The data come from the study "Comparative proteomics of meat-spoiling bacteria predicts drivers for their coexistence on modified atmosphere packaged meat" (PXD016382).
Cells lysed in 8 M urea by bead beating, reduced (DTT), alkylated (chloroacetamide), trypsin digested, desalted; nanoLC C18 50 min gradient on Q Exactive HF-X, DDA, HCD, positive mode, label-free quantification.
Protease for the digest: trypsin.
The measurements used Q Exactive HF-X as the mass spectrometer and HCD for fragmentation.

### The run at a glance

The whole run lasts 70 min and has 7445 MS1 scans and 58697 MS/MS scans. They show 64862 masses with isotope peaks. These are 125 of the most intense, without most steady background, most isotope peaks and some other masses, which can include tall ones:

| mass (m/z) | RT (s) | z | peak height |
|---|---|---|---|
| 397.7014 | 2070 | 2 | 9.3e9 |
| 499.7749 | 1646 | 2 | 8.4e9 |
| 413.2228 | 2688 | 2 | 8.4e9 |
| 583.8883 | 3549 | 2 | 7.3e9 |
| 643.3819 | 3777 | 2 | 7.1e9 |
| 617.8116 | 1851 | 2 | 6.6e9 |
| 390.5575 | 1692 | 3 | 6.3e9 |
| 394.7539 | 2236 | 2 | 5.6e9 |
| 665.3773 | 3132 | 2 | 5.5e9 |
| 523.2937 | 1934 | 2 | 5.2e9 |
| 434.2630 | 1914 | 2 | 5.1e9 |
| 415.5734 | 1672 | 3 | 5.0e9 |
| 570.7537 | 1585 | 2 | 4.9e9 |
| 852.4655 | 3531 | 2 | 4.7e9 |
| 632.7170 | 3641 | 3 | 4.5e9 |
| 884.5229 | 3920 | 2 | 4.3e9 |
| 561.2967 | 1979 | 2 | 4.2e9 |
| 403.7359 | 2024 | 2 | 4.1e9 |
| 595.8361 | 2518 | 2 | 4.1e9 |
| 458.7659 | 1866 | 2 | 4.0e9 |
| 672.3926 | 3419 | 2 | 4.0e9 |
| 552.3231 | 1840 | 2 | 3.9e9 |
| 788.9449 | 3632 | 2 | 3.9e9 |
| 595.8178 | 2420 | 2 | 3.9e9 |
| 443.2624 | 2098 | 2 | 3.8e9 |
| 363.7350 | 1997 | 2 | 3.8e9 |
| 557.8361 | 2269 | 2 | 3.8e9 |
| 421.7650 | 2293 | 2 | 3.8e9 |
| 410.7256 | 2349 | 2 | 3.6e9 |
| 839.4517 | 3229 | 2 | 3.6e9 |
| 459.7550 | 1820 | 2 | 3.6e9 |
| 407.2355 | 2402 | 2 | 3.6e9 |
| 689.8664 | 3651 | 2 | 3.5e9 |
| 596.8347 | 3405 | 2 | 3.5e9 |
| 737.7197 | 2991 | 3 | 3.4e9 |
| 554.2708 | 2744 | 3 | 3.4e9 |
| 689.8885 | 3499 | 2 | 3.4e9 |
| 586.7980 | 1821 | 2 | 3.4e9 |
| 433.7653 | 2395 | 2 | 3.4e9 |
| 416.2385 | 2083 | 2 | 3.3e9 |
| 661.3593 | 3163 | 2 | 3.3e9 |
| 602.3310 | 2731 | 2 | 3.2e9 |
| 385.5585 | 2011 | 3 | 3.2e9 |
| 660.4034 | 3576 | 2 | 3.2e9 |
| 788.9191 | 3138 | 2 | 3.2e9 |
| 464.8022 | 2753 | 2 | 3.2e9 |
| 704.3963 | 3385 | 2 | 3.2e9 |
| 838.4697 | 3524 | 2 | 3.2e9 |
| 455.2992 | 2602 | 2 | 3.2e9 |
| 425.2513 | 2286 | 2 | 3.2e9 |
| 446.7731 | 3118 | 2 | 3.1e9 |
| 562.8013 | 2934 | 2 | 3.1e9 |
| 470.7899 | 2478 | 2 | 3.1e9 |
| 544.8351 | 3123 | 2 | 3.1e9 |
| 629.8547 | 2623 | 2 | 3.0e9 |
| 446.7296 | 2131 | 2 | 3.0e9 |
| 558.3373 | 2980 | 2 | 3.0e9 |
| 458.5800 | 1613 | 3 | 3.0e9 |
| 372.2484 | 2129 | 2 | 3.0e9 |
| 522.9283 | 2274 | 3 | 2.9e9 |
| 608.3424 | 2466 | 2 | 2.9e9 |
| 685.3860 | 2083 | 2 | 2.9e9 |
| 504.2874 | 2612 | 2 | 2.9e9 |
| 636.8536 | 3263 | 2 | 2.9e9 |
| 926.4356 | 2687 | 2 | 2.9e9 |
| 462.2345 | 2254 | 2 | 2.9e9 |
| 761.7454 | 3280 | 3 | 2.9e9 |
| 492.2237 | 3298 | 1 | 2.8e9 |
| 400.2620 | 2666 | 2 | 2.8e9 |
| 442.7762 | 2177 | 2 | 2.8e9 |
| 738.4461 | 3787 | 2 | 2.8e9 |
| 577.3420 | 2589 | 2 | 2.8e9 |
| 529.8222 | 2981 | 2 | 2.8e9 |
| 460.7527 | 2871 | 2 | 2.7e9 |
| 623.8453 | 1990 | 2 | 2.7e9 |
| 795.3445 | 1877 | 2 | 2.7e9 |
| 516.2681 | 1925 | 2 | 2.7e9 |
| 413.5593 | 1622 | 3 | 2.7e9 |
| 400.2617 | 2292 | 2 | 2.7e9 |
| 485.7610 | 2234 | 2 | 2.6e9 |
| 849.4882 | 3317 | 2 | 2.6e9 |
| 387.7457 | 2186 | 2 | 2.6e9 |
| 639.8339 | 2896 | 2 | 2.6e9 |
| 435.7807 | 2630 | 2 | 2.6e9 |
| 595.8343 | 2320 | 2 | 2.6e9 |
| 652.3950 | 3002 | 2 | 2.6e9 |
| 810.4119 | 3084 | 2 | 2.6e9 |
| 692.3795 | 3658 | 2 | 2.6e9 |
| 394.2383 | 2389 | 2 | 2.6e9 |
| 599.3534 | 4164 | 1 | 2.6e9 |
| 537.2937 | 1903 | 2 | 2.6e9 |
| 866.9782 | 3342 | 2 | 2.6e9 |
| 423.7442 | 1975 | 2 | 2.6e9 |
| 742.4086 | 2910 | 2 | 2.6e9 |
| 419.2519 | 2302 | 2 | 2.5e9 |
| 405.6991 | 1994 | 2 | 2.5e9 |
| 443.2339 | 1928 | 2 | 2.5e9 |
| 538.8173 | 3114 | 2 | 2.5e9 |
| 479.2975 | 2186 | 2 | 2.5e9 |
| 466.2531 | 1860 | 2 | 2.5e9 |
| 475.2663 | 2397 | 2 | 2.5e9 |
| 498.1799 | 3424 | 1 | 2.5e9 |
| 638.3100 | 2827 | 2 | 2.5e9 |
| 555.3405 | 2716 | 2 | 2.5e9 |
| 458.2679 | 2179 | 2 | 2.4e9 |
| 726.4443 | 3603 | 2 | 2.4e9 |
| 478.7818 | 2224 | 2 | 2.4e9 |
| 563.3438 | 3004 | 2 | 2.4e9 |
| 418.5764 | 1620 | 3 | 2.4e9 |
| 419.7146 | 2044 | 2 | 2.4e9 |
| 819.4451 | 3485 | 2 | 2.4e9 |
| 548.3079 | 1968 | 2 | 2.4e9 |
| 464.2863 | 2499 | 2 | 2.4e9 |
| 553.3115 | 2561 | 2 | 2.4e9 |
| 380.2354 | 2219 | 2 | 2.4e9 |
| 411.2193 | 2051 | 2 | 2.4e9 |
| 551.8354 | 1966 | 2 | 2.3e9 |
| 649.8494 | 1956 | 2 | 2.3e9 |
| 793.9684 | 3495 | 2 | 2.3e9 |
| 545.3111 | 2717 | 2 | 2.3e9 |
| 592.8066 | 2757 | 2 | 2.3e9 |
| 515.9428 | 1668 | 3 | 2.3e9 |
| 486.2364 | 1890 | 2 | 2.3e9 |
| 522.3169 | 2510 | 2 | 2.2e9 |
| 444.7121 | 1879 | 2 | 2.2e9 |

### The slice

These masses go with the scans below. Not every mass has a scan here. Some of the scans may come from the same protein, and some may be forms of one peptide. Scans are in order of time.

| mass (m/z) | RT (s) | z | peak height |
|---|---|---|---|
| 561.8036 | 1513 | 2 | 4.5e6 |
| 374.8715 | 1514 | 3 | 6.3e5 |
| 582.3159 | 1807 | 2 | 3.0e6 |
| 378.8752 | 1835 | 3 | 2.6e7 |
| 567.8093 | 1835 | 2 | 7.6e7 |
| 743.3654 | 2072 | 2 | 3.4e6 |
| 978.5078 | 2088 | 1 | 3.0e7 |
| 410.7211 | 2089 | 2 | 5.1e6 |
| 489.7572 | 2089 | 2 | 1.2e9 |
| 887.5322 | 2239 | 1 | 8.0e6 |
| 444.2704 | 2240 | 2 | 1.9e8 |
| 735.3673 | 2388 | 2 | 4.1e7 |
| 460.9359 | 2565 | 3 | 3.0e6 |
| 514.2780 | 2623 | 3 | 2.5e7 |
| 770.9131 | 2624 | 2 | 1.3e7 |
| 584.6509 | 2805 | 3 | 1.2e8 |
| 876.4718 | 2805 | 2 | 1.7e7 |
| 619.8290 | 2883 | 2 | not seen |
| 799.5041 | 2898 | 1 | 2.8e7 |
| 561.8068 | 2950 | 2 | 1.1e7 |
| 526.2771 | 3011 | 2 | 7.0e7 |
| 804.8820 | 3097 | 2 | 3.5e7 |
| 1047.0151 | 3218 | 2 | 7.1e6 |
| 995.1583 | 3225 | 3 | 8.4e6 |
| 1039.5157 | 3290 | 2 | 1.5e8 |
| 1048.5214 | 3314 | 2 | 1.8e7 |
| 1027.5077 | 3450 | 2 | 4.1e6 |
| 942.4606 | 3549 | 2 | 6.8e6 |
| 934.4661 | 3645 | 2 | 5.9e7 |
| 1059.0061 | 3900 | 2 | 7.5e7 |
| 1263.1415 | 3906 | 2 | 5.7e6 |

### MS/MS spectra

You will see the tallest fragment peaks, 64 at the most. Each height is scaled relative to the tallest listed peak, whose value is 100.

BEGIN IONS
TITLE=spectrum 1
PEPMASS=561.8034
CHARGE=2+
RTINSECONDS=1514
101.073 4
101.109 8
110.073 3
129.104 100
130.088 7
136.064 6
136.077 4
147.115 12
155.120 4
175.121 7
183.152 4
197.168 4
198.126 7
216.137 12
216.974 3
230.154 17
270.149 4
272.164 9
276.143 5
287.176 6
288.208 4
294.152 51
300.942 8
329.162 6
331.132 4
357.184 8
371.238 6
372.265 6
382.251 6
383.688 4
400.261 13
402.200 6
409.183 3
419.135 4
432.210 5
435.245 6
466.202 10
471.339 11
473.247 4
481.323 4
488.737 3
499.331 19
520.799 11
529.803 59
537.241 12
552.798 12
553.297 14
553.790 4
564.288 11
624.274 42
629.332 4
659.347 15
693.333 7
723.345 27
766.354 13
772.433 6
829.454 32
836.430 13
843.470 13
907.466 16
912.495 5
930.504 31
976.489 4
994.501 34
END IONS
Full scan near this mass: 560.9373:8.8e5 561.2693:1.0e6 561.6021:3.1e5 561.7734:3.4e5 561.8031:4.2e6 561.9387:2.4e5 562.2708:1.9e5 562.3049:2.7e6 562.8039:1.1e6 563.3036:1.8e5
Possible peptides:
1) KSALVSAGDM[+15.9949]K (confident)
What each peak is: 101.11 = a(1), 129.10 = y(1)-18, 130.09 = y(1)-17, 147.12 = y(1), 198.13 = b(2)-18, 216.14 = b(2), 230.15 = y(2)-64, 270.15 = b(3)-17, 272.16 = SAL internal, 276.14 = y(2)-18, 287.18 = b(3), 294.15 = y(2), 331.13 = SAGD internal, 372.27 = a(4), 382.25 = b(4)-18, 400.26 = b(4), 409.18 = y(3), 466.20 = y(4), 471.34 = a(5), 481.32 = b(5)-18, 499.33 = b(5), 529.80 = precursor-64^2, 537.24 = y(5), 552.80 = precursor-18^2, 553.30 = precursor-18^2 iso1, 624.27 = y(6), 659.35 = y(7)-64, 723.35 = y(7), 772.43 = y(8)-64, 829.45 = b(9), 836.43 = y(8), 843.47 = y(9)-64, 907.47 = y(9), 912.50 = b(10)-64, 930.50 = y(10)-64, 976.49 = b(10), 994.50 = y(10)

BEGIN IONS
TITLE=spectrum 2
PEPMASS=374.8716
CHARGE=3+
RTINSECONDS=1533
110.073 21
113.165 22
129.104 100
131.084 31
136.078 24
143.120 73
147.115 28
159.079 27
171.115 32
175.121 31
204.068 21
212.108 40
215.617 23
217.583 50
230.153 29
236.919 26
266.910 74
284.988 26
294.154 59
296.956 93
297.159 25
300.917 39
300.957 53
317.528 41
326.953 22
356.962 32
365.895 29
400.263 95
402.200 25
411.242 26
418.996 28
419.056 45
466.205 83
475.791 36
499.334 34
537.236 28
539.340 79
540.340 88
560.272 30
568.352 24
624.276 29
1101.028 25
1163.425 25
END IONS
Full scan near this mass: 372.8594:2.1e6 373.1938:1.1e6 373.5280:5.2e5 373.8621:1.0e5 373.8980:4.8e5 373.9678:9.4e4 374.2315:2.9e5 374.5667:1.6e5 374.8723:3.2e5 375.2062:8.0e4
Same neutral mass as scan 1, at another charge and at about the same time. Recurring here: scan 1's b(4), b(5), y(1), y(2), y(4), y(5) and y(6).
Possible peptides:
1) KSALVSAGDM[+15.9949]K (confident)
What each peak is: 129.10 = y(1)-18, 147.12 = y(1), 230.15 = y(2)-64, 294.15 = y(2), 400.26 = b(4), 466.21 = y(4), 499.33 = b(5), 537.24 = y(5), 568.35 = b(6)-18, 624.28 = y(6)

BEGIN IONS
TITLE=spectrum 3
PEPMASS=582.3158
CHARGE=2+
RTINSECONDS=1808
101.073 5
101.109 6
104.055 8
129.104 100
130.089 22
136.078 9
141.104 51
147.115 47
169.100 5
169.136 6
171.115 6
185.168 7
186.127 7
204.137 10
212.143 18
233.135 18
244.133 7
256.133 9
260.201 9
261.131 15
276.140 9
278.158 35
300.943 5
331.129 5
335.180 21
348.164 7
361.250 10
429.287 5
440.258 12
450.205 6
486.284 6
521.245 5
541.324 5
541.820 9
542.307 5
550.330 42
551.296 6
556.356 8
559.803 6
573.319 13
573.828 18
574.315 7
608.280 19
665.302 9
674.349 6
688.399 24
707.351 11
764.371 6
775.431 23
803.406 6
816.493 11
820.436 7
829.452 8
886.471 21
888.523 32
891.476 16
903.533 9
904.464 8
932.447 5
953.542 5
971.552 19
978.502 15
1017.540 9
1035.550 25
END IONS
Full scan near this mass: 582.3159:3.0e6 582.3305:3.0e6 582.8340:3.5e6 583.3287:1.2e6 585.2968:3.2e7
Possible peptides:
1) [+57.0215]-KSALVSAGDMK (leaning)
2) K[+57.0215]SALVSAGDMK (doubtful)
The fragments leave the site open.
What each peak is for the first candidate: 101.11 = imm K, 104.06 = imm M, 129.10 = y(1)-18, 130.09 = y(1)-17, 147.12 = y(1), 186.13 = b(1), 256.13 = b(2)-17, 261.13 = y(2)-17, 278.16 = y(2), 331.13 = SAGD internal, 440.26 = b(4)-17, 450.21 = y(4), 521.25 = y(5), 556.36 = b(5), 608.28 = y(6), 707.35 = y(7), 803.41 = y(8)-17, 820.44 = y(8), 886.47 = b(9), 891.48 = y(9), 978.50 = y(10)

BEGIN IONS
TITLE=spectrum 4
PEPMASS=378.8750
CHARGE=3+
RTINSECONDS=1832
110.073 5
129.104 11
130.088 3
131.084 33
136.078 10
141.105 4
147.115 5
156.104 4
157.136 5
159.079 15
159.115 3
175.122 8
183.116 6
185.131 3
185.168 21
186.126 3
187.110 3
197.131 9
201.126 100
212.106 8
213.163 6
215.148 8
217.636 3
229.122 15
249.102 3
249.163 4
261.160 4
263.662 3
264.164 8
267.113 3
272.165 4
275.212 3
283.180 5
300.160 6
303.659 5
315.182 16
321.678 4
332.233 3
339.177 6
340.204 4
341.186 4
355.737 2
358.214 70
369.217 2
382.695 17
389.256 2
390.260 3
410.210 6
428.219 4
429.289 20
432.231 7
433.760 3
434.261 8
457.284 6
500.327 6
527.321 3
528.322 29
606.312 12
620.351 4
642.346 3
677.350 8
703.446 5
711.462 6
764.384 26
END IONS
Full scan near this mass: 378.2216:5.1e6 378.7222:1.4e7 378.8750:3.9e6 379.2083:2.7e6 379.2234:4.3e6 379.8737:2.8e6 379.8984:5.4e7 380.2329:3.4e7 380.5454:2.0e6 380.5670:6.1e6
Possible peptides:
1) SALVSAGDMKR (confident)
What each peak is: 131.08 = a(2), 159.08 = b(2), 175.12 = y(1), 217.64 = y(3)^2, 272.17 = b(3), 303.66 = y(5)^2, 339.18 = y(6)^2, 382.70 = y(7)^2, 432.23 = y(8)^2, 434.26 = y(3), 606.31 = y(5), 677.35 = y(6), 764.38 = y(7)

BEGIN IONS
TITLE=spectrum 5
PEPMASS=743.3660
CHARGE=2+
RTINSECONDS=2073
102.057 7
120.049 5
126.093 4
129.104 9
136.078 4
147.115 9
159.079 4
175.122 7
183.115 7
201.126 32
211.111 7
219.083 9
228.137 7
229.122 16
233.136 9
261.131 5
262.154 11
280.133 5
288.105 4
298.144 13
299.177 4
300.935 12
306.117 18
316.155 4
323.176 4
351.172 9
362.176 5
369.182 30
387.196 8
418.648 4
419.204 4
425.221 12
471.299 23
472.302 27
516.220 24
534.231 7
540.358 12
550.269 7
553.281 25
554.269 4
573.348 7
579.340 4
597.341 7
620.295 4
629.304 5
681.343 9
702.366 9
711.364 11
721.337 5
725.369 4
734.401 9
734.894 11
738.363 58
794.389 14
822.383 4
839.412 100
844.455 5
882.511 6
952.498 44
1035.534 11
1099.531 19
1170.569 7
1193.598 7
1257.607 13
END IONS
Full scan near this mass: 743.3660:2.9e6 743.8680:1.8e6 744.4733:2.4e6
Possible peptides:
1) EVSAM[+15.9949]ITGQGAYSR (confident)
What each peak is: 102.06 = a(1), 136.08 = imm Y, 159.08 = SA internal, 175.12 = y(1), 201.13 = a(2), 211.11 = b(2)-18, 219.08 = AM[+15.9949] internal, 229.12 = b(2), 233.14 = M[+15.9949]I-28 internal, 261.13 = M[+15.9949]I internal, 262.15 = y(2), 288.11 = SAM[+15.9949]-18 internal, 298.14 = b(3)-18, 306.12 = SAM[+15.9949] internal, 316.16 = b(3), 362.18 = M[+15.9949]IT internal, 369.18 = b(4)-18, 387.20 = b(4), 419.20 = SAM[+15.9949]I internal, 425.22 = y(3), 516.22 = b(5)-18, 534.23 = b(5), 550.27 = y(10)^2, 553.28 = y(5), 620.30 = y(12)-18^2, 629.30 = y(12)^2, 681.34 = y(6), 711.36 = precursor-64^2, 721.34 = y(7)-17, 738.36 = y(7), 822.38 = y(8)-17, 839.41 = y(8), 952.50 = y(9), 1035.53 = y(10)-64, 1099.53 = y(10), 1170.57 = y(11), 1257.61 = y(12)

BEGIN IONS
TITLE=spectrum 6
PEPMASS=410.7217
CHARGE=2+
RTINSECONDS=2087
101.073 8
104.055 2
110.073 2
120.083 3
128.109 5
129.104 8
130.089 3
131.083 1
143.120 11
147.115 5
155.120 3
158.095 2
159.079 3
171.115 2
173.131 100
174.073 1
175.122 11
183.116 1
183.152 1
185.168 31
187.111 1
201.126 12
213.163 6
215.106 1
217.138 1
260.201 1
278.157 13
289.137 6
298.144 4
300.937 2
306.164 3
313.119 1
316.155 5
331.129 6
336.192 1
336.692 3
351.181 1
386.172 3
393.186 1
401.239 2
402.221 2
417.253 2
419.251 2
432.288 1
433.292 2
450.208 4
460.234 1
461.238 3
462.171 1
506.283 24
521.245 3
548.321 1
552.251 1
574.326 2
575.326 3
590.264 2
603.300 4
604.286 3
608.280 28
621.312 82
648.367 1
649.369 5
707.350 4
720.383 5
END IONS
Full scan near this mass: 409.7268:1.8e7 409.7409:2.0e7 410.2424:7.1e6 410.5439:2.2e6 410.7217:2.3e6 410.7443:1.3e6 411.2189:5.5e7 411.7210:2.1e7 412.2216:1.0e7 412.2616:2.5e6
Possible peptides:
1) LVSAGDMK (confident)
What each peak is: 104.06 = imm M, 129.10 = y(1)-18, 130.09 = y(1)-17, 147.12 = y(1), 185.17 = a(2), 213.16 = b(2), 278.16 = y(2), 331.13 = SAGD internal, 393.19 = y(3), 450.21 = y(4), 521.25 = y(5), 590.26 = y(6)-18, 608.28 = y(6), 707.35 = y(7)

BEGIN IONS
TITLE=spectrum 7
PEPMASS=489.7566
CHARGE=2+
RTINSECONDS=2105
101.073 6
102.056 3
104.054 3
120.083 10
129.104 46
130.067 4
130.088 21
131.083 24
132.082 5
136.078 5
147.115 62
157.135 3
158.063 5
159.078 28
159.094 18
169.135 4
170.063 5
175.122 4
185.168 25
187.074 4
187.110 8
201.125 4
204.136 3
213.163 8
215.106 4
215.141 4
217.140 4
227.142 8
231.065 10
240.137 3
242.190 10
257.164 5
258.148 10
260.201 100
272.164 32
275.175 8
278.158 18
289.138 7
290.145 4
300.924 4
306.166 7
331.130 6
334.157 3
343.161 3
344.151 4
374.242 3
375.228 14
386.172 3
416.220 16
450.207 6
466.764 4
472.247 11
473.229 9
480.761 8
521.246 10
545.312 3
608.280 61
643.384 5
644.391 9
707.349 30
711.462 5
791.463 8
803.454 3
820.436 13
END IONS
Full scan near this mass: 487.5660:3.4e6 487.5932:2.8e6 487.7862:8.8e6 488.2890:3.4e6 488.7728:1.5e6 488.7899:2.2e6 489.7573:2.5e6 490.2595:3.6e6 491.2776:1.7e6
Compared with scan 4, this peptide measures about 156.10 Da lighter. Shared peaks include scan 4's b(2) and b(3). Moved by the same mass: that scan's y(3) to 278.16 (y(2) here), y(5) to 450.21 (y(4) here), y(6) to 521.25 (y(5) here), y(7) to 608.28 (y(6) here).
Possible peptides:
1) SALVSAGDMK (confident)
What each peak is: 104.05 = imm M, 129.10 = y(1)-18, 130.09 = y(1)-17, 131.08 = a(2), 147.12 = y(1), 159.08 = b(2), 240.14 = VSA-18 internal, 258.15 = VSA internal, 272.16 = b(3), 278.16 = y(2), 331.13 = SAGD internal, 450.21 = y(4), 521.25 = y(5), 608.28 = y(6), 707.35 = y(7), 820.44 = y(8)

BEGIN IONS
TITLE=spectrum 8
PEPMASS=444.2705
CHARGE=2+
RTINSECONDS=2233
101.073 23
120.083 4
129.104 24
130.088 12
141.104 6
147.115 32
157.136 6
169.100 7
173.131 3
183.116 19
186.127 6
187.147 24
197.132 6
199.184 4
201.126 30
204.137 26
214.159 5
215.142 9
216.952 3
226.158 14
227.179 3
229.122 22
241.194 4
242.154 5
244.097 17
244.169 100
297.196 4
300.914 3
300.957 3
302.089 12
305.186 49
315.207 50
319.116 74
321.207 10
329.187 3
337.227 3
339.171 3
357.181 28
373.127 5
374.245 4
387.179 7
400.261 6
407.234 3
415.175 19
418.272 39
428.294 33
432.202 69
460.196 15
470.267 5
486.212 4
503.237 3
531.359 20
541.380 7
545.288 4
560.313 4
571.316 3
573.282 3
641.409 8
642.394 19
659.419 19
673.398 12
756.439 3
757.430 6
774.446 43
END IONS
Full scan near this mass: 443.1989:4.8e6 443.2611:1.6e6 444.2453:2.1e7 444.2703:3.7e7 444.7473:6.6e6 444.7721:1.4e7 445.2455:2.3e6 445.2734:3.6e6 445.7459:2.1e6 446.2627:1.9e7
Possible peptides:
1) LDQILTGK (confident)
What each peak is: 101.07 = imm Q, 129.10 = y(1)-18, 130.09 = y(1)-17, 147.12 = y(1), 186.13 = y(2)-18, 201.13 = a(2), 204.14 = y(2), 229.12 = b(2), 305.19 = y(3), 321.21 = y(6)-18^2, 329.19 = a(3), 339.17 = b(3)-18, 357.18 = b(3), 400.26 = y(4)-18, 418.27 = y(4), 470.27 = b(4), 531.36 = y(5), 641.41 = y(6)-18, 642.39 = y(6)-17, 659.42 = y(6), 756.44 = y(7)-18, 774.45 = y(7)
Looks chimeric with: TIIADGGIK [z=2] - 215.14 = b(2), 374.25 = y(4), 560.31 = y(6), 571.32 = b(6), 673.40 = y(7)

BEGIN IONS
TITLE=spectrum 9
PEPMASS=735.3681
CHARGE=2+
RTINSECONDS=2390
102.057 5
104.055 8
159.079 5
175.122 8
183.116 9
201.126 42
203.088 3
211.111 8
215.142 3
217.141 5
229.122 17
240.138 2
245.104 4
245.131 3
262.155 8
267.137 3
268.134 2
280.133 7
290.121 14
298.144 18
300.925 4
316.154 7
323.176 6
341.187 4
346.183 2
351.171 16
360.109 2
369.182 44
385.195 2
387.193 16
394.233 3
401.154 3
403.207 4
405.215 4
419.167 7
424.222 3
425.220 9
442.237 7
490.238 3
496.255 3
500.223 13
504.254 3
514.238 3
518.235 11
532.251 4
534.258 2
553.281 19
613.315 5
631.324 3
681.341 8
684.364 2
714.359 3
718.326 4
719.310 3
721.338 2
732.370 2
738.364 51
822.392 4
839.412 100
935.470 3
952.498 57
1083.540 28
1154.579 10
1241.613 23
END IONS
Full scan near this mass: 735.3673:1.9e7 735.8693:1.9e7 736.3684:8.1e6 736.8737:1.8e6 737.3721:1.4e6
Against scan 5, this peptide measures about 16.00 Da lighter. Recurring here: scan 5's y(1), y(2), y(3), y(5), y(6), y(7), y(8) and y(9). Moved by the same mass: that scan's b(5) to 518.24, y(10) to 1083.54, y(11) to 1154.58, y(12) to 1241.61.
Possible peptides:
1) EVSAMITGQGAYSR (confident)
What each peak is: 102.06 = a(1), 104.06 = imm M, 159.08 = SA internal, 175.12 = y(1), 201.13 = a(2), 203.09 = AM internal, 211.11 = b(2)-18, 215.14 = IT internal, 229.12 = b(2), 245.13 = y(2)-17, 262.16 = y(2), 290.12 = SAM internal, 298.14 = b(3)-18, 316.15 = b(3), 346.18 = MIT internal, 369.18 = b(4)-18, 387.19 = b(4), 403.21 = SAMI internal, 425.22 = y(3), 490.24 = a(5), 496.26 = y(4), 500.22 = b(5)-18, 518.24 = b(5), 553.28 = y(5), 613.32 = b(6)-18, 631.32 = b(6), 681.34 = y(6), 714.36 = b(7)-18, 721.34 = y(7)-17, 732.37 = b(7), 738.36 = y(7), 822.39 = y(8)-17, 839.41 = y(8), 935.47 = y(9)-17, 952.50 = y(9), 1083.54 = y(10), 1154.58 = y(11), 1241.61 = y(12)

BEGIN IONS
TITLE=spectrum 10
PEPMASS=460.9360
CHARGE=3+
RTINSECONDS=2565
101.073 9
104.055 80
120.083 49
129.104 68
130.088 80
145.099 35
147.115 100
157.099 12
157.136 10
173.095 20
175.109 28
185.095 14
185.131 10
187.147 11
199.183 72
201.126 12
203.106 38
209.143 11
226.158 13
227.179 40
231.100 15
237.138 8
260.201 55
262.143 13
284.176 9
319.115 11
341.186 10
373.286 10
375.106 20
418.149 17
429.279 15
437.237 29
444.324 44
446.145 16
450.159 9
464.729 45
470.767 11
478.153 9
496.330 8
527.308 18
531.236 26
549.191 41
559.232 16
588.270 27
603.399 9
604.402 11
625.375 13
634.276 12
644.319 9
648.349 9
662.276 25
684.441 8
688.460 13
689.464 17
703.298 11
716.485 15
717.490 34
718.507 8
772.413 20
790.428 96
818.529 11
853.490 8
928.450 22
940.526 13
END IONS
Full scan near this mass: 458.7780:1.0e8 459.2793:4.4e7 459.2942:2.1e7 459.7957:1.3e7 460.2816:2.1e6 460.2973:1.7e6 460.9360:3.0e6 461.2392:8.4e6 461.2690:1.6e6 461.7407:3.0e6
Possible peptides:
1) ILLLPKDPNDDK (confident)
What each peak is: 129.10 = y(1)-18, 130.09 = y(1)-17, 147.12 = y(1), 199.18 = a(2), 227.18 = b(2), 262.14 = y(2), 341.19 = PKD internal, 464.73 = y(8)^2, 588.27 = y(5), 703.30 = y(6), 928.45 = y(8)

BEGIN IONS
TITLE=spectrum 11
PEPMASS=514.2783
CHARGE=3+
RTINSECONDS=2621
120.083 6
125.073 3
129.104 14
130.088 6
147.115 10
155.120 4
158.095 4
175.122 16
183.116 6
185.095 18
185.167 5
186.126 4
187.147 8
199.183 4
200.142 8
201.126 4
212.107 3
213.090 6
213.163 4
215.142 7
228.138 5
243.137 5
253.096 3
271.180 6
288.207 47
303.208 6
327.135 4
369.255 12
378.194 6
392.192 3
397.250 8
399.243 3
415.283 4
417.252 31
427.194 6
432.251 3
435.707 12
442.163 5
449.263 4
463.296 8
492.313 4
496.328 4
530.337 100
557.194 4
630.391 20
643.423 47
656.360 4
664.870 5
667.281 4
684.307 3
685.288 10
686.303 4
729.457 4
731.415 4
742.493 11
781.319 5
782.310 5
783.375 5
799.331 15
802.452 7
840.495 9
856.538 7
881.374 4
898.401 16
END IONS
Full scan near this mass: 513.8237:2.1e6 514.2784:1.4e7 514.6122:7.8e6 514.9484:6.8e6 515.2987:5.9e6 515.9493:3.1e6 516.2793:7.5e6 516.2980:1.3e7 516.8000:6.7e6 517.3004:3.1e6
Possible peptides:
1) DPNDDKNVIIEIR (confident)
What each peak is: 158.10 = y(1)-17, 175.12 = y(1), 185.10 = a(2), 185.17 = VI-28 internal, 212.11 = PN internal, 213.09 = b(2), 213.16 = VI internal, 215.14 = IE-28 internal, 243.14 = IE internal, 271.18 = y(2)-17, 288.21 = y(2), 327.14 = b(3), 399.24 = y(3)-18, 417.25 = y(3), 442.16 = b(4), 530.34 = y(4), 557.19 = b(5), 643.42 = y(5), 656.36 = y(11)-17^2, 664.87 = y(11)^2, 667.28 = b(6)-18, 684.31 = PNDDKN internal, 685.29 = b(6), 742.49 = y(6), 781.32 = b(7)-18, 782.31 = b(7)-17, 799.33 = b(7), 856.54 = y(7), 881.37 = b(8)-17, 898.40 = b(8)

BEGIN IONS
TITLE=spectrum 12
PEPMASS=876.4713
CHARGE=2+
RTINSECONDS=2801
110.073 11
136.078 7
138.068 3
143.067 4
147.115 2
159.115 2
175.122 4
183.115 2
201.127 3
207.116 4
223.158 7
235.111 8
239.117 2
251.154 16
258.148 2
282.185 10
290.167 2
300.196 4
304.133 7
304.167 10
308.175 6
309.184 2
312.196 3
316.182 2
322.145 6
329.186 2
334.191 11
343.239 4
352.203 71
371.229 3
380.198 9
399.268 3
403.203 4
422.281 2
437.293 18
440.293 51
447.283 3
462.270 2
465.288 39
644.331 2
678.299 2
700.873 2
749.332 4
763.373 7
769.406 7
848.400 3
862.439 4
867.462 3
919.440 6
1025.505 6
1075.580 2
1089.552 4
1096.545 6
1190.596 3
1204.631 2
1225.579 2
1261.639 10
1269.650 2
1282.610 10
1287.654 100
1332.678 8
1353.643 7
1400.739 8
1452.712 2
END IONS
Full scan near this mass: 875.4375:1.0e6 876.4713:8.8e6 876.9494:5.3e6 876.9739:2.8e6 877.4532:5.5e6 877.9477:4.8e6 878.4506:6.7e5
Possible peptides:
1) LTHLPTGIAVAMQDER (confident)
What each peak is: 110.07 = imm H, 175.12 = y(1), 223.16 = HL-28 internal, 239.12 = TH internal, 251.15 = HL internal, 304.17 = y(2), 312.20 = LPT internal, 334.19 = b(3)-18, 352.20 = b(3), 437.29 = a(4), 447.28 = b(4)-18, 465.29 = b(4), 644.33 = y(12)^2, 678.30 = y(5), 700.87 = y(13)^2, 749.33 = y(6), 769.41 = y(14)^2, 848.40 = y(7), 867.46 = precursor-18^2, 919.44 = y(8), 1089.55 = y(10), 1190.60 = y(11), 1269.65 = y(12)-18, 1287.65 = y(12), 1400.74 = y(13)
Looks chimeric with: VTVVAGEAYVGEDSSIR [z=2] - 201.13 = b(2), 300.20 = b(3), 399.27 = b(4), 462.27 = y(4), 763.37 = y(7), 862.44 = y(8), 1025.51 = y(9), 1096.55 = y(10), 1225.58 = y(11), 1282.61 = y(12), 1353.64 = y(13), 1452.71 = y(14)

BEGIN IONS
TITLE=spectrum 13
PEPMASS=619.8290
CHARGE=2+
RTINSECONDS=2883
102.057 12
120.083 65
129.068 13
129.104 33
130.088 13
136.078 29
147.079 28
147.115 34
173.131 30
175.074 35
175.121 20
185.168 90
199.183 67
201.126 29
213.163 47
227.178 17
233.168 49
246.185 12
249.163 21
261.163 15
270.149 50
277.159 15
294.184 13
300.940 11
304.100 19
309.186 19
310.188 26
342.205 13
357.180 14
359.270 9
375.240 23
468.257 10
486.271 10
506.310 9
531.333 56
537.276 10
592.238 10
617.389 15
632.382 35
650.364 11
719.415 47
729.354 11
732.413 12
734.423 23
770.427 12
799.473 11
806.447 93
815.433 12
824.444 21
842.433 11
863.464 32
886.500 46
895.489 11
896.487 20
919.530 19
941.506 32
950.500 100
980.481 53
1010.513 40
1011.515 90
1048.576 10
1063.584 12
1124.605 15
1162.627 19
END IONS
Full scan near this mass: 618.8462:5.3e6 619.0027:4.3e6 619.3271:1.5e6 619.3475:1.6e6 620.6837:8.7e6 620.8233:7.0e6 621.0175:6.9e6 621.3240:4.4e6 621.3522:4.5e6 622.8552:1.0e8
Possible peptides:
1) SSISEDLM[+15.9949]IVK with an M+1 precursor (confident)
What each peak is: 102.06 = imm E, 129.10 = y(1)-18, 130.09 = y(1)-17, 147.08 = a(2), 147.12 = y(1), 175.07 = b(2), 246.19 = y(2), 270.15 = b(3)-18, 357.18 = b(4)-18, 359.27 = y(3), 506.31 = y(4), 734.42 = y(6), 799.47 = y(7)-64, 863.46 = y(7), 886.50 = y(8)-64, 950.50 = y(8), 1063.58 = y(9)

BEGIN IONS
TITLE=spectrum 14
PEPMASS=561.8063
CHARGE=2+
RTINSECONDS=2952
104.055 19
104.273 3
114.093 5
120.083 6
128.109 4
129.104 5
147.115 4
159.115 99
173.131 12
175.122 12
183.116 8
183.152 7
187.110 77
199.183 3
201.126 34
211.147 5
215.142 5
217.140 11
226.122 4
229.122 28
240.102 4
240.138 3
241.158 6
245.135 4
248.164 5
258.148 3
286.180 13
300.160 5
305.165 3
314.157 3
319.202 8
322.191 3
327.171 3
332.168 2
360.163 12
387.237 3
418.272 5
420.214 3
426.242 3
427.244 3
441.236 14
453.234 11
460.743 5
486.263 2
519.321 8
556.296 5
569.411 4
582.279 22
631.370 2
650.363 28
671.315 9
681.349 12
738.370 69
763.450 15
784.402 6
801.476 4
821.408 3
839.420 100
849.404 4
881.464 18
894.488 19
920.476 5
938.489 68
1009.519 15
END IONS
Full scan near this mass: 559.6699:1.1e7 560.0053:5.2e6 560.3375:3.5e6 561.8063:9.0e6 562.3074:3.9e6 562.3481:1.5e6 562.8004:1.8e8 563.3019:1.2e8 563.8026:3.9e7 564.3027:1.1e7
Possible peptides:
1) IDMIMTVATK (confident)
What each peak is: 104.06 = imm M, 129.10 = y(1)-18, 147.12 = y(1), 201.13 = a(2), 229.12 = b(2), 248.16 = y(2), 319.20 = y(3), 332.17 = a(3), 360.16 = b(3), 418.27 = y(4), 519.32 = y(5), 650.36 = y(6), 763.45 = y(7), 894.49 = y(8), 1009.52 = y(9)
Looks chimeric with: SVVTGVEMFR [z=2] - 175.12 = y(1), 187.11 = b(2), 286.18 = b(3), 322.19 = y(2), 453.23 = y(3), 582.28 = y(4), 681.35 = y(5), 738.37 = y(6), 839.42 = y(7), 938.49 = y(8)

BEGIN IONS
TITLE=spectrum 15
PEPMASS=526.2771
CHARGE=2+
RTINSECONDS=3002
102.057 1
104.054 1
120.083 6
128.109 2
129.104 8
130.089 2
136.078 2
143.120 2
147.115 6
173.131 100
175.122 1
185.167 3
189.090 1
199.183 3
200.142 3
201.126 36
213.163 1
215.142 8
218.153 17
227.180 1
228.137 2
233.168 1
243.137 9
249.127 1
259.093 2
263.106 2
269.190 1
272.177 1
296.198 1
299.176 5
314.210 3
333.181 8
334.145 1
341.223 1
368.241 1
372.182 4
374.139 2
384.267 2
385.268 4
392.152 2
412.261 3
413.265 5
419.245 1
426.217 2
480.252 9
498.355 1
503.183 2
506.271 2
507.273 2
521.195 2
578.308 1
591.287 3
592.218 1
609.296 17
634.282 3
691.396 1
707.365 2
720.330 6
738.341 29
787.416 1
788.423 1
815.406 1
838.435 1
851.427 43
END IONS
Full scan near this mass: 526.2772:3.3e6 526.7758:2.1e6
Possible peptides:
1) SLLEEFDAK (confident)
What each peak is: 102.06 = imm E, 120.08 = imm F, 129.10 = y(1)-18, 130.09 = y(1)-17, 147.12 = y(1), 173.13 = a(2), 199.18 = LL-28 internal, 200.14 = y(2)-18, 201.13 = b(2), 215.14 = LE-28 internal, 218.15 = y(2), 227.18 = LL internal, 243.14 = LE internal, 263.11 = FD internal, 296.20 = b(3)-18, 314.21 = b(3), 333.18 = y(3), 334.15 = FDA internal, 372.18 = LEE internal, 374.14 = EFD-18 internal, 392.15 = EFD internal, 426.22 = y(7)^2, 480.25 = y(4), 521.20 = EEFD internal, 591.29 = y(5)-18, 609.30 = y(5), 720.33 = y(6)-18, 738.34 = y(6), 851.43 = y(7)

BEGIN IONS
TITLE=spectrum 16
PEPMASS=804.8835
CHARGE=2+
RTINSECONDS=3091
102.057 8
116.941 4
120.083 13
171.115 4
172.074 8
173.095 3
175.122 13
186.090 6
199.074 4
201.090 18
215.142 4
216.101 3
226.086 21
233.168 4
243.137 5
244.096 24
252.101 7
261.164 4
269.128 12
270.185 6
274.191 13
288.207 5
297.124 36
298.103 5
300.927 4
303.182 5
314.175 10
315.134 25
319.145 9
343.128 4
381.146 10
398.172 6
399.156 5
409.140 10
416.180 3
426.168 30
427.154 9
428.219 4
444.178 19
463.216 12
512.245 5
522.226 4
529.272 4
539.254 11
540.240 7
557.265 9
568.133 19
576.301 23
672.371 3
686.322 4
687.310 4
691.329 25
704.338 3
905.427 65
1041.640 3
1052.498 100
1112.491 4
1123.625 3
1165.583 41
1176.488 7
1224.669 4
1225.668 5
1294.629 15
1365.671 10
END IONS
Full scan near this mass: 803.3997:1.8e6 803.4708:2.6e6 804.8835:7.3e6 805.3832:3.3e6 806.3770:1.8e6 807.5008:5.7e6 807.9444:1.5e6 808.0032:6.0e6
Possible peptides:
1) ENAELFVDDLC[+57.0215]QR (confident)
What each peak is: 102.06 = a(1), 120.08 = imm F, 173.10 = AE-28 internal, 175.12 = y(1), 186.09 = NA internal, 201.09 = AE internal, 215.14 = EL-28 internal, 216.10 = a(2), 226.09 = b(2)-18, 233.17 = LF-28 internal, 243.14 = EL internal, 244.10 = b(2), 261.16 = LF internal, 297.12 = b(3)-18, 303.18 = y(2), 314.18 = AEL internal, 315.13 = b(3), 426.17 = b(4)-18, 427.15 = b(4)-17, 428.22 = NAEL internal, 444.18 = b(4), 463.22 = y(3), 529.27 = a(5), 539.25 = b(5)-18, 540.24 = b(5)-17, 557.27 = b(5), 576.30 = y(4), 686.32 = b(6)-18, 687.31 = b(6)-17, 691.33 = y(5), 704.34 = b(6), 905.43 = y(7), 1052.50 = y(8), 1165.58 = y(9), 1294.63 = y(10), 1365.67 = y(11)

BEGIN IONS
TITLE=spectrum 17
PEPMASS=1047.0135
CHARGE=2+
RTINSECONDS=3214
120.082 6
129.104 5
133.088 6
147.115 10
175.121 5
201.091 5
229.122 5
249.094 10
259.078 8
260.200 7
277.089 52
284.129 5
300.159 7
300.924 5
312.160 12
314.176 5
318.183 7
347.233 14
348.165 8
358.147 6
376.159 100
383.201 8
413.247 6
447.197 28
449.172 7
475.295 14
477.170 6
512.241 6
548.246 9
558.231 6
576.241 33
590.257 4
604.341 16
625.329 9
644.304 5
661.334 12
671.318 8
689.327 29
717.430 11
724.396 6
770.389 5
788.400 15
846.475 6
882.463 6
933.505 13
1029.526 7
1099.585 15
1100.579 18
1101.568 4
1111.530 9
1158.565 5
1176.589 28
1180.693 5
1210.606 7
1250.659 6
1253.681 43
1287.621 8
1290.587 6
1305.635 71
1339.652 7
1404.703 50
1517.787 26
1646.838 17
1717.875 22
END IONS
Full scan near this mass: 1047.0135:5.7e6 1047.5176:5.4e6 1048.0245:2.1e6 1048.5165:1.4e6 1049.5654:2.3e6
Possible peptides:
1) M[+15.9949]EVAELVEENSELEQSLK (confident)
What each peak is: 129.10 = y(1)-18, 147.12 = y(1), 201.09 = AE internal, 229.12 = EV internal, 249.09 = a(2), 259.08 = b(2)-18, 260.20 = y(2), 277.09 = b(2), 300.16 = EVA internal, 312.16 = b(3)-64, 314.18 = AEL internal, 347.23 = y(3), 348.17 = a(3), 358.15 = b(3)-18, 376.16 = b(3), 413.25 = VAEL internal, 447.20 = b(4), 475.30 = y(4), 512.24 = b(5)-64, 548.25 = a(5), 558.23 = b(5)-18, 576.24 = b(5), 604.34 = y(5), 625.33 = b(6)-64, 661.33 = a(6), 671.32 = b(6)-18, 689.33 = b(6), 717.43 = y(6), 724.40 = b(7)-64, 770.39 = b(7)-18, 788.40 = b(7), 846.48 = y(7), 933.51 = y(8), 1029.53 = y(9)-18, 1176.59 = y(10), 1287.62 = y(11)-18, 1305.64 = y(11), 1404.70 = y(12), 1517.79 = y(13), 1646.84 = y(14), 1717.88 = y(15)

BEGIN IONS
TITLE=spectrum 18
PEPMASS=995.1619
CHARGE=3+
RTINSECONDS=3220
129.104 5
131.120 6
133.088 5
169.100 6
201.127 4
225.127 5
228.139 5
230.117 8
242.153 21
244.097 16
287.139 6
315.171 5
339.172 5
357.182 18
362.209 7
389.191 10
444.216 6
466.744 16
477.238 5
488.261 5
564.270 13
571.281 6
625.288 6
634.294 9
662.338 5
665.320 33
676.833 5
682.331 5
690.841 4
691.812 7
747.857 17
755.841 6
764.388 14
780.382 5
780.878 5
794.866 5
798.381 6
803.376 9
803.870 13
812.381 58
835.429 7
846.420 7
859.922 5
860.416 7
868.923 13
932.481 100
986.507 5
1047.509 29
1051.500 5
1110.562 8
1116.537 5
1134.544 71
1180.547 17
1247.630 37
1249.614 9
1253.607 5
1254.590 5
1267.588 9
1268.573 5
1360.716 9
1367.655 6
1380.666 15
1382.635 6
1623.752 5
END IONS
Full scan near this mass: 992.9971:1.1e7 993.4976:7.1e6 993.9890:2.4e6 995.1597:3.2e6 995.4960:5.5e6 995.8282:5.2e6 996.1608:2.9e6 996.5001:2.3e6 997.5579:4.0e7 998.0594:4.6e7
Possible peptides:
1) LQM[+15.9949]VEDRYESLNELLSDPAVTSDTNK (confident)
What each peak is: 129.10 = y(1)-18, 169.10 = PA internal, 201.13 = SL internal, 225.13 = b(2)-17, 228.14 = LN internal, 230.12 = y(4)-18^2, 242.15 = b(2), 244.10 = NE internal, 315.17 = SLN internal, 339.17 = LNE-18 internal, 357.18 = LNE internal, 362.21 = y(3), 389.19 = b(3), 444.22 = ESLN internal, 466.74 = y(9)^2, 477.24 = y(4), 488.26 = b(4), 564.27 = y(5), 571.28 = PAVTSD internal, 625.29 = b(10)-18^2, 634.29 = b(10)^2, 665.32 = y(6), 690.84 = b(11)^2, 747.86 = b(12)^2, 764.39 = y(7), 803.38 = b(13)-18^2, 803.87 = b(13)-17^2, 812.38 = b(13)^2, 835.43 = y(8), 859.92 = b(14)-18^2, 860.42 = b(14)-17^2, 868.92 = b(14)^2, 932.48 = y(9), 1047.51 = y(10), 1051.50 = b(8), 1116.54 = y(11)-18, 1134.54 = y(11), 1180.55 = b(9), 1247.63 = y(12), 1267.59 = b(10), 1360.72 = y(13), 1380.67 = b(11), 1623.75 = b(13)

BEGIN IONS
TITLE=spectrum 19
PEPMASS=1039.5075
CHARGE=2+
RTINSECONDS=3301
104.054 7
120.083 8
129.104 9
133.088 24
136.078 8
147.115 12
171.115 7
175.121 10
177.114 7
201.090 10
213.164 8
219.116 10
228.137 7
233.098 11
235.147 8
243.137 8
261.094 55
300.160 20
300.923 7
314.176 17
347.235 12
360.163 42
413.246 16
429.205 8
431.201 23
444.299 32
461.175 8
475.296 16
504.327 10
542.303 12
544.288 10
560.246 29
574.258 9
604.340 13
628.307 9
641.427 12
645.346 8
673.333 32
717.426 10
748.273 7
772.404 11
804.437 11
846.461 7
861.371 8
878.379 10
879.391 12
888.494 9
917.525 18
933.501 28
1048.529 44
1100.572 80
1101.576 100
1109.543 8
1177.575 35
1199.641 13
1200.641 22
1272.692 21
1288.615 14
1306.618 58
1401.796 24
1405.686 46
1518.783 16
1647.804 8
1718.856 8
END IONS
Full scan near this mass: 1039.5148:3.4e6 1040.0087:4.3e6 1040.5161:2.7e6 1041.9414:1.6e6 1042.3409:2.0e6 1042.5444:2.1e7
Relative to scan 17, the neutral mass is about 15.01 Da lighter. The peaks in common include that scan's y(1), y(3), y(4), y(5), y(6), y(7) and y(8).
Possible peptides:
1) MEVAELVEEN[+0.9840]SELEQSLK (confident)
What each peak is: 104.05 = imm M, 129.10 = y(1)-18, 147.12 = y(1), 171.12 = VA internal, 201.09 = AE internal, 213.16 = LV internal, 233.10 = a(2), 243.14 = EL internal, 261.09 = b(2), 300.16 = EVA internal, 314.18 = AEL internal, 347.24 = y(3), 360.16 = b(3), 413.25 = VAEL internal, 429.21 = EVAE internal, 431.20 = b(4), 475.30 = y(4), 560.25 = b(5), 604.34 = y(5), 673.33 = b(6), 717.43 = y(6), 772.40 = b(7), 846.46 = y(7), 933.50 = y(8), 1048.53 = y(9), 1177.58 = y(10), 1288.62 = y(11)-18, 1306.62 = y(11), 1405.69 = y(12), 1518.78 = y(13), 1647.80 = y(14), 1718.86 = y(15)

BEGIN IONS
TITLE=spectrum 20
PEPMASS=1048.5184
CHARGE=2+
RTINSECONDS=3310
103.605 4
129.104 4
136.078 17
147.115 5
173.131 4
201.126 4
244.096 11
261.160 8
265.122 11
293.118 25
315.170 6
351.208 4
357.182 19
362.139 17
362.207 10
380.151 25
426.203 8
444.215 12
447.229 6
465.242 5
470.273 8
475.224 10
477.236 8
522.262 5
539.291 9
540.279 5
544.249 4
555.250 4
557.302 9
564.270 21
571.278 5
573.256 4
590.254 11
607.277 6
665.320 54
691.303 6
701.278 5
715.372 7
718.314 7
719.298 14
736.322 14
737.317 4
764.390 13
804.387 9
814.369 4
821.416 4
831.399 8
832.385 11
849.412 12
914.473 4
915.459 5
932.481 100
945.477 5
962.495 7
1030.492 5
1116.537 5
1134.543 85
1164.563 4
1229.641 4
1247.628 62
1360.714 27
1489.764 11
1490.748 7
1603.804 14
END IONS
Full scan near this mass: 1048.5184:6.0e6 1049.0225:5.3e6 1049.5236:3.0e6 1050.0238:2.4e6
Against scan 18, this peptide measures about 887.44 Da lighter. The peaks in common include scan 18's y(4), y(5), y(6), y(7), y(9), y(11), y(12) and y(13). Moved by the same mass: scan 18's b(10) to 380.15 (b(3) here), b(13) to 736.32 (b(6) here).
Possible peptides:
1) YESLNELLSDPAVTSDTNK (confident)
What each peak is: 129.10 = y(1)-18, 136.08 = imm Y, 147.12 = y(1), 173.13 = SL-28 internal, 201.13 = SL internal, 244.10 = NE internal, 261.16 = y(2), 265.12 = a(2), 293.12 = b(2), 315.17 = SLN internal, 357.18 = LNE internal, 362.14 = b(3)-18, 362.21 = y(3), 380.15 = b(3), 444.22 = ESLN internal, 475.22 = b(4)-18, 477.24 = y(4), 564.27 = y(5), 571.28 = PAVTSD internal, 590.25 = b(5)-17, 607.28 = b(5), 665.32 = y(6), 718.31 = b(6)-18, 719.30 = b(6)-17, 736.32 = b(6), 764.39 = y(7), 821.42 = a(7), 831.40 = b(7)-18, 832.39 = b(7)-17, 849.41 = b(7), 914.47 = y(9)-18, 915.46 = y(9)-17, 932.48 = y(9), 945.48 = b(8)-17, 962.50 = b(8), 1030.49 = y(10)-17, 1116.54 = y(11)-18, 1134.54 = y(11), 1164.56 = b(10), 1247.63 = y(12), 1360.71 = y(13), 1489.76 = y(14), 1603.80 = y(15)

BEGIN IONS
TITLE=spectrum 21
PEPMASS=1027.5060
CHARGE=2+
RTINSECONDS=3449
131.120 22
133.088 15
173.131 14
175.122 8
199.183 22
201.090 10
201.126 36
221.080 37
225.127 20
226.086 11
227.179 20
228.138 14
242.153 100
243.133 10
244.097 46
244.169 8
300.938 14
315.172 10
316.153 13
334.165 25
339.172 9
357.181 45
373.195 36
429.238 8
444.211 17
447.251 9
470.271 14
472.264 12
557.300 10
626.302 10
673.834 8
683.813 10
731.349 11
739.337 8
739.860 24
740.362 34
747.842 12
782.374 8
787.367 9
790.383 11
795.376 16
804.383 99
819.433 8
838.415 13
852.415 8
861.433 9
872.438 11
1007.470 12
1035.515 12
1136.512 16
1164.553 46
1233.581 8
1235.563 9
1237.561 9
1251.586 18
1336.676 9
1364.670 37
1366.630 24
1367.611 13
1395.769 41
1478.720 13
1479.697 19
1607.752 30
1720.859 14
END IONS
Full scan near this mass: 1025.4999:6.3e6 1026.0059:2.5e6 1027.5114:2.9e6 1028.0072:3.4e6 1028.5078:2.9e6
Possible peptides:
1) LQMVEDRYESLNELLSD (confident)
What each peak is: 173.13 = SL-28 internal, 199.18 = LL-28 internal, 201.13 = SL internal, 221.08 = y(2), 225.13 = b(2)-17, 226.09 = NE-18 internal, 227.18 = LL internal, 228.14 = LN internal, 242.15 = b(2), 244.10 = NE internal, 315.17 = SLN internal, 316.15 = y(3)-18, 334.17 = y(3), 339.17 = LNE-18 internal, 357.18 = LNE internal, 373.20 = b(3), 429.24 = y(4)-18, 444.21 = ESLN internal, 447.25 = y(4), 470.27 = LNEL internal, 472.26 = b(4), 626.30 = b(10)^2, 673.83 = b(11)-18^2, 731.35 = b(12)-17^2, 739.86 = b(12)^2, 740.36 = b(12)^2 iso1, 795.38 = b(13)-18^2, 804.38 = b(13)^2, 852.42 = b(14)-17^2, 872.44 = b(7), 1035.52 = b(8), 1164.55 = b(9), 1233.58 = b(10)-18, 1251.59 = b(10), 1336.68 = a(11), 1364.67 = b(11), 1478.72 = b(12), 1607.75 = b(13), 1720.86 = b(14)

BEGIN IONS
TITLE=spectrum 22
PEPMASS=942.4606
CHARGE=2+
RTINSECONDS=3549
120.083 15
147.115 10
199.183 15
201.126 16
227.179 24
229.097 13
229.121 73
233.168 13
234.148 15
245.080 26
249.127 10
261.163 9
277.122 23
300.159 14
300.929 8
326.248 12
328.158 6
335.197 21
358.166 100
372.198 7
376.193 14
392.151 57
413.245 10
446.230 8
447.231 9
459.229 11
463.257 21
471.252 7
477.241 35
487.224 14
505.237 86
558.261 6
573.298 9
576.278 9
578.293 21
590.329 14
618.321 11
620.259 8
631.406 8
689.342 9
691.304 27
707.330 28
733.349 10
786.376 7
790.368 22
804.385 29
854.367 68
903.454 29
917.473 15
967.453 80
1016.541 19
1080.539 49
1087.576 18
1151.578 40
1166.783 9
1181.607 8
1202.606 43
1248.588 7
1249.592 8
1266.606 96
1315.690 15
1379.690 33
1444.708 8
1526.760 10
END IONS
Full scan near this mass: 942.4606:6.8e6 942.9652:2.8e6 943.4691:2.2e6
Possible peptides:
1) IDEFIDALIM[+15.9949]EDQTSK (confident)
What each peak is: 120.08 = imm F, 147.12 = y(1), 199.18 = LI-28 internal, 201.13 = a(2), 227.18 = LI internal, 229.12 = b(2), 233.17 = FI-28 internal, 234.15 = y(2), 245.08 = DE internal, 249.13 = EF-28 internal, 261.16 = FI internal, 277.12 = EF internal, 300.16 = IDA internal, 335.20 = y(3), 358.17 = b(3), 376.19 = FID internal, 392.15 = DEF internal, 413.25 = IDAL internal, 446.23 = y(4)-17, 447.23 = FIDA internal, 463.26 = y(4), 477.24 = a(4), 487.22 = b(4)-18, 505.24 = b(4), 590.33 = a(5), 618.32 = b(5), 707.33 = y(6), 733.35 = b(6), 786.38 = b(7)-18, 790.37 = y(7)-64, 804.39 = b(7), 854.37 = y(7), 903.45 = y(8)-64, 917.47 = b(8), 967.45 = y(8), 1016.54 = y(9)-64, 1080.54 = y(9), 1087.58 = y(10)-64, 1151.58 = y(10), 1202.61 = y(11)-64, 1248.59 = y(11)-18, 1249.59 = y(11)-18 iso1, 1266.61 = y(11), 1315.69 = y(12)-64, 1379.69 = y(12), 1526.76 = y(13)

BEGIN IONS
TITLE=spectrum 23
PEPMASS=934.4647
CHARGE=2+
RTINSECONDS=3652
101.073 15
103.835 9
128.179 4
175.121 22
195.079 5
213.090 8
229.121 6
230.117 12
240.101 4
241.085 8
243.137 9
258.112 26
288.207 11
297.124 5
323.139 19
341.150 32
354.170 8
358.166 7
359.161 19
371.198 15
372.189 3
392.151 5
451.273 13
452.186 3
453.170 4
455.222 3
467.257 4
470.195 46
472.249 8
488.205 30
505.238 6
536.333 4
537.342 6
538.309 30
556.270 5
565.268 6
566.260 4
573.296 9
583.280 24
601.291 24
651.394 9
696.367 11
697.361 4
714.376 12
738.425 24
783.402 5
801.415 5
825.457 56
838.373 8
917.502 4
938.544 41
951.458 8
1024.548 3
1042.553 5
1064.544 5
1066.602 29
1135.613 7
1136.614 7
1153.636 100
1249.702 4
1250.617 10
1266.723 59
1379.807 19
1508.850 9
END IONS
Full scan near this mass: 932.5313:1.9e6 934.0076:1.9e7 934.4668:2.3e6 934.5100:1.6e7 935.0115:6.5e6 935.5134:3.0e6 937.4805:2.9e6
Compared with scan 22, the neutral mass is about 15.99 Da lighter. Shared peaks include that scan's b(2), b(3) and b(4). Shifted by that mass: that scan's y(7) to 838.37, y(8) to 951.46, y(9) to 1064.54, y(11) to 1250.62.
Possible peptides:
1) IDEFIDALIMEDQTSK (fairly confident)
What each peak is: 101.07 = imm Q, 229.12 = b(2), 358.17 = b(3), 505.24 = b(4), 838.37 = y(7), 951.46 = y(8), 1064.54 = y(9), 1250.62 = y(11)

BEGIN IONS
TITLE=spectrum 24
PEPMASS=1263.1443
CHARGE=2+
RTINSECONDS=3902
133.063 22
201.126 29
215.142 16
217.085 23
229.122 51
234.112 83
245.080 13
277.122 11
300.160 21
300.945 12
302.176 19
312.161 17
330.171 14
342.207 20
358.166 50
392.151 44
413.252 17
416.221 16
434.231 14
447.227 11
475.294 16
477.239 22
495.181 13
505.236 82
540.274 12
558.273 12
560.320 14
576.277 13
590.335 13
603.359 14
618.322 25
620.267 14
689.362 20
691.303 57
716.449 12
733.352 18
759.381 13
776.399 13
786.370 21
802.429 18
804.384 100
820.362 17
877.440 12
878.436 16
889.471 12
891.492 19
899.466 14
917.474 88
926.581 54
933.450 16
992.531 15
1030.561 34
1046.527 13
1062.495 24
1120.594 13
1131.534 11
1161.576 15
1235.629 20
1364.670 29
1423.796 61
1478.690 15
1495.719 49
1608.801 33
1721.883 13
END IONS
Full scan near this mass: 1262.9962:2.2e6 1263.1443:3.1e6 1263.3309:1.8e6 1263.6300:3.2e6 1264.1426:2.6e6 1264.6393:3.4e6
Against scan 23, this peptide measures about 657.36 Da heavier. The peaks in common include scan 23's b(2), b(3) and b(4). Shifted by that mass: scan 23's y(7) to 1495.72 (y(13) here), y(8) to 1608.80 (y(14) here), y(9) to 1721.88 (y(15) here).
Possible peptides:
1) IDEFIDALIMEDQTSKLESLTN (confident)
What each peak is: 133.06 = y(1), 201.13 = a(2), 215.14 = LT internal, 217.09 = y(2)-17, 229.12 = b(2), 234.11 = y(2), 245.08 = DE internal, 277.12 = EF internal, 300.16 = IDA internal, 302.18 = SLT internal, 330.17 = a(3), 358.17 = b(3), 392.15 = DEF internal, 416.22 = y(4)-18, 434.23 = y(4), 447.23 = FIDA internal, 477.24 = a(4), 505.24 = b(4), 618.32 = b(5), 733.35 = b(6), 786.37 = b(7)-18, 804.38 = b(7), 891.49 = y(8), 899.47 = b(8)-18, 917.47 = b(8), 992.53 = y(9), 1030.56 = b(9), 1046.53 = b(18)^2, 1120.59 = y(10), 1235.63 = y(11), 1364.67 = y(12), 1478.69 = y(13)-17, 1495.72 = y(13), 1608.80 = y(14), 1721.88 = y(15)

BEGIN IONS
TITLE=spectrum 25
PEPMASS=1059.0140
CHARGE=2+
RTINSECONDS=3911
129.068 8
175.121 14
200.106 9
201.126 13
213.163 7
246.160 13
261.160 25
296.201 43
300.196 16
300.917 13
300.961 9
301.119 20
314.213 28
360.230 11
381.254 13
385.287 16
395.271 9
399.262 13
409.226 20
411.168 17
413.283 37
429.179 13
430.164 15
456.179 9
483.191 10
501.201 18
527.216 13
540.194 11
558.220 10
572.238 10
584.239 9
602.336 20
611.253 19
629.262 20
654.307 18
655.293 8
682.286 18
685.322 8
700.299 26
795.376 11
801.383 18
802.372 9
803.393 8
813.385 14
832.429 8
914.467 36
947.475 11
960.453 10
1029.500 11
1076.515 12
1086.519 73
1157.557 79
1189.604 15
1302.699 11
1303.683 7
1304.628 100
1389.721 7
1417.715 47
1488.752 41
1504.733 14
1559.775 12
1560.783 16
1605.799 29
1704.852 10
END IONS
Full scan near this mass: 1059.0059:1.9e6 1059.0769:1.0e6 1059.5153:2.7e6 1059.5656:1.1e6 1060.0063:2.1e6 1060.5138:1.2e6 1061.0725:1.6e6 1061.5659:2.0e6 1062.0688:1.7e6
Possible peptides:
1) GAAGGDEAALFAGDLFNMYAR (fairly confident)
What each peak is: 129.07 = b(2), 175.12 = y(1), 200.11 = b(3), 246.16 = y(2), 301.12 = AGGD internal, 409.23 = y(3), 411.17 = b(6)-18, 429.18 = b(6), 558.22 = b(7), 611.25 = b(8)-18, 629.26 = b(8), 654.31 = y(5), 682.29 = b(9)-18, 700.30 = b(9), 795.38 = b(10)-18, 801.38 = y(6), 813.39 = b(10), 914.47 = y(7), 960.45 = b(11), 1029.50 = y(8), 1086.52 = y(9), 1157.56 = y(10), 1304.63 = y(11), 1417.72 = y(12), 1488.75 = y(13)

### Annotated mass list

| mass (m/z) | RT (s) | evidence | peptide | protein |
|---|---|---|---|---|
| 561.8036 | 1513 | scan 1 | KSALVSAGDM[+15.9949]K | rpmI |
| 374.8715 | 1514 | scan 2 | KSALVSAGDM[+15.9949]K | rpmI |
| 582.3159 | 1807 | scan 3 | [+57.0215]-KSALVSAGDMK (site uncertain) | rpmI |
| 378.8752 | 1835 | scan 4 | SALVSAGDMKR | rpmI |
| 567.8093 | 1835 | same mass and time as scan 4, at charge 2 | SALVSAGDMKR | rpmI |
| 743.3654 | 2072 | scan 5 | EVSAM[+15.9949]ITGQGAYSR | prfA |
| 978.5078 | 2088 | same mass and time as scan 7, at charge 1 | SALVSAGDMK | rpmI |
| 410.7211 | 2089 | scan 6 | LVSAGDMK | rpmI |
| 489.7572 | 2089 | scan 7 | SALVSAGDMK | rpmI |
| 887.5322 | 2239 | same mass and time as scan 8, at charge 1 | LDQILTGK | prfA |
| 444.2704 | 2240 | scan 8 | LDQILTGK | prfA |
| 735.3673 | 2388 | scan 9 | EVSAMITGQGAYSR | prfA |
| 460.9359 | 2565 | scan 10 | ILLLPKDPNDDK | prfA |
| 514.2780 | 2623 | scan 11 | DPNDDKNVIIEIR | prfA |
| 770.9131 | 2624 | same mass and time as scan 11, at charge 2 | DPNDDKNVIIEIR | prfA |
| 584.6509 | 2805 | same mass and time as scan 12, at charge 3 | LTHLPTGIAVAMQDER | prfA |
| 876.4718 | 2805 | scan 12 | LTHLPTGIAVAMQDER | prfA |
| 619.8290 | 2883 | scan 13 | SSISEDLM[+15.9949]IVK with an M+1 precursor | purR |
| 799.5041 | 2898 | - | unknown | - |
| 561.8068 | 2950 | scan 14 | IDMIMTVATK | purR |
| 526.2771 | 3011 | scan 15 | SLLEEFDAK | purR |
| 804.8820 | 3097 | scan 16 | ENAELFVDDLC[+57.0215]QR | purR |
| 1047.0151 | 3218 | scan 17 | M[+15.9949]EVAELVEENSELEQSLK | prfA |
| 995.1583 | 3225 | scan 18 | LQM[+15.9949]VEDRYESLNELLSDPAVTSDTNK | prfA |
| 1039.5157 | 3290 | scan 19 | MEVAELVEEN[+0.9840]SELEQSLK | prfA |
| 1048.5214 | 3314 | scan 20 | YESLNELLSDPAVTSDTNK | prfA |
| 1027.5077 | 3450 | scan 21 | LQMVEDRYESLNELLSD | prfA |
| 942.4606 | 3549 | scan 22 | IDEFIDALIM[+15.9949]EDQTSK | prfA |
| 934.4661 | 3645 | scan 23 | IDEFIDALIMEDQTSK | prfA |
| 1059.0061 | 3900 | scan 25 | GAAGGDEAALFAGDLFNMYAR | prfA |
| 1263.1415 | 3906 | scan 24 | IDEFIDALIMEDQTSKLESLTN | prfA |

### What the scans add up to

- Scans 1, 2, 3, 4, 6 and 7: 4 peptides of Large ribosomal subunit protein bL35 (rpmI, A0A1D2KL98). These scans cover residues 46-57 of its 66 residues.
- Scans 5, 8, 9, 10, 11, 12, 17, 18, 19, 20, 21, 22, 23, 24 and 25: 12 peptides of Peptide chain release factor 1 (prfA, A0A1D2KDG6). These scans cover residues 5-30, 79-136, 160-173, 244-259 and 327-356 of its 356 residues.
- Scans 13, 14, 15 and 16: 4 peptides of Pur operon repressor (purR, A0A1D2KF66). These scans cover residues 38-48, 78-90, 131-140 and 217-225 of its 277 residues.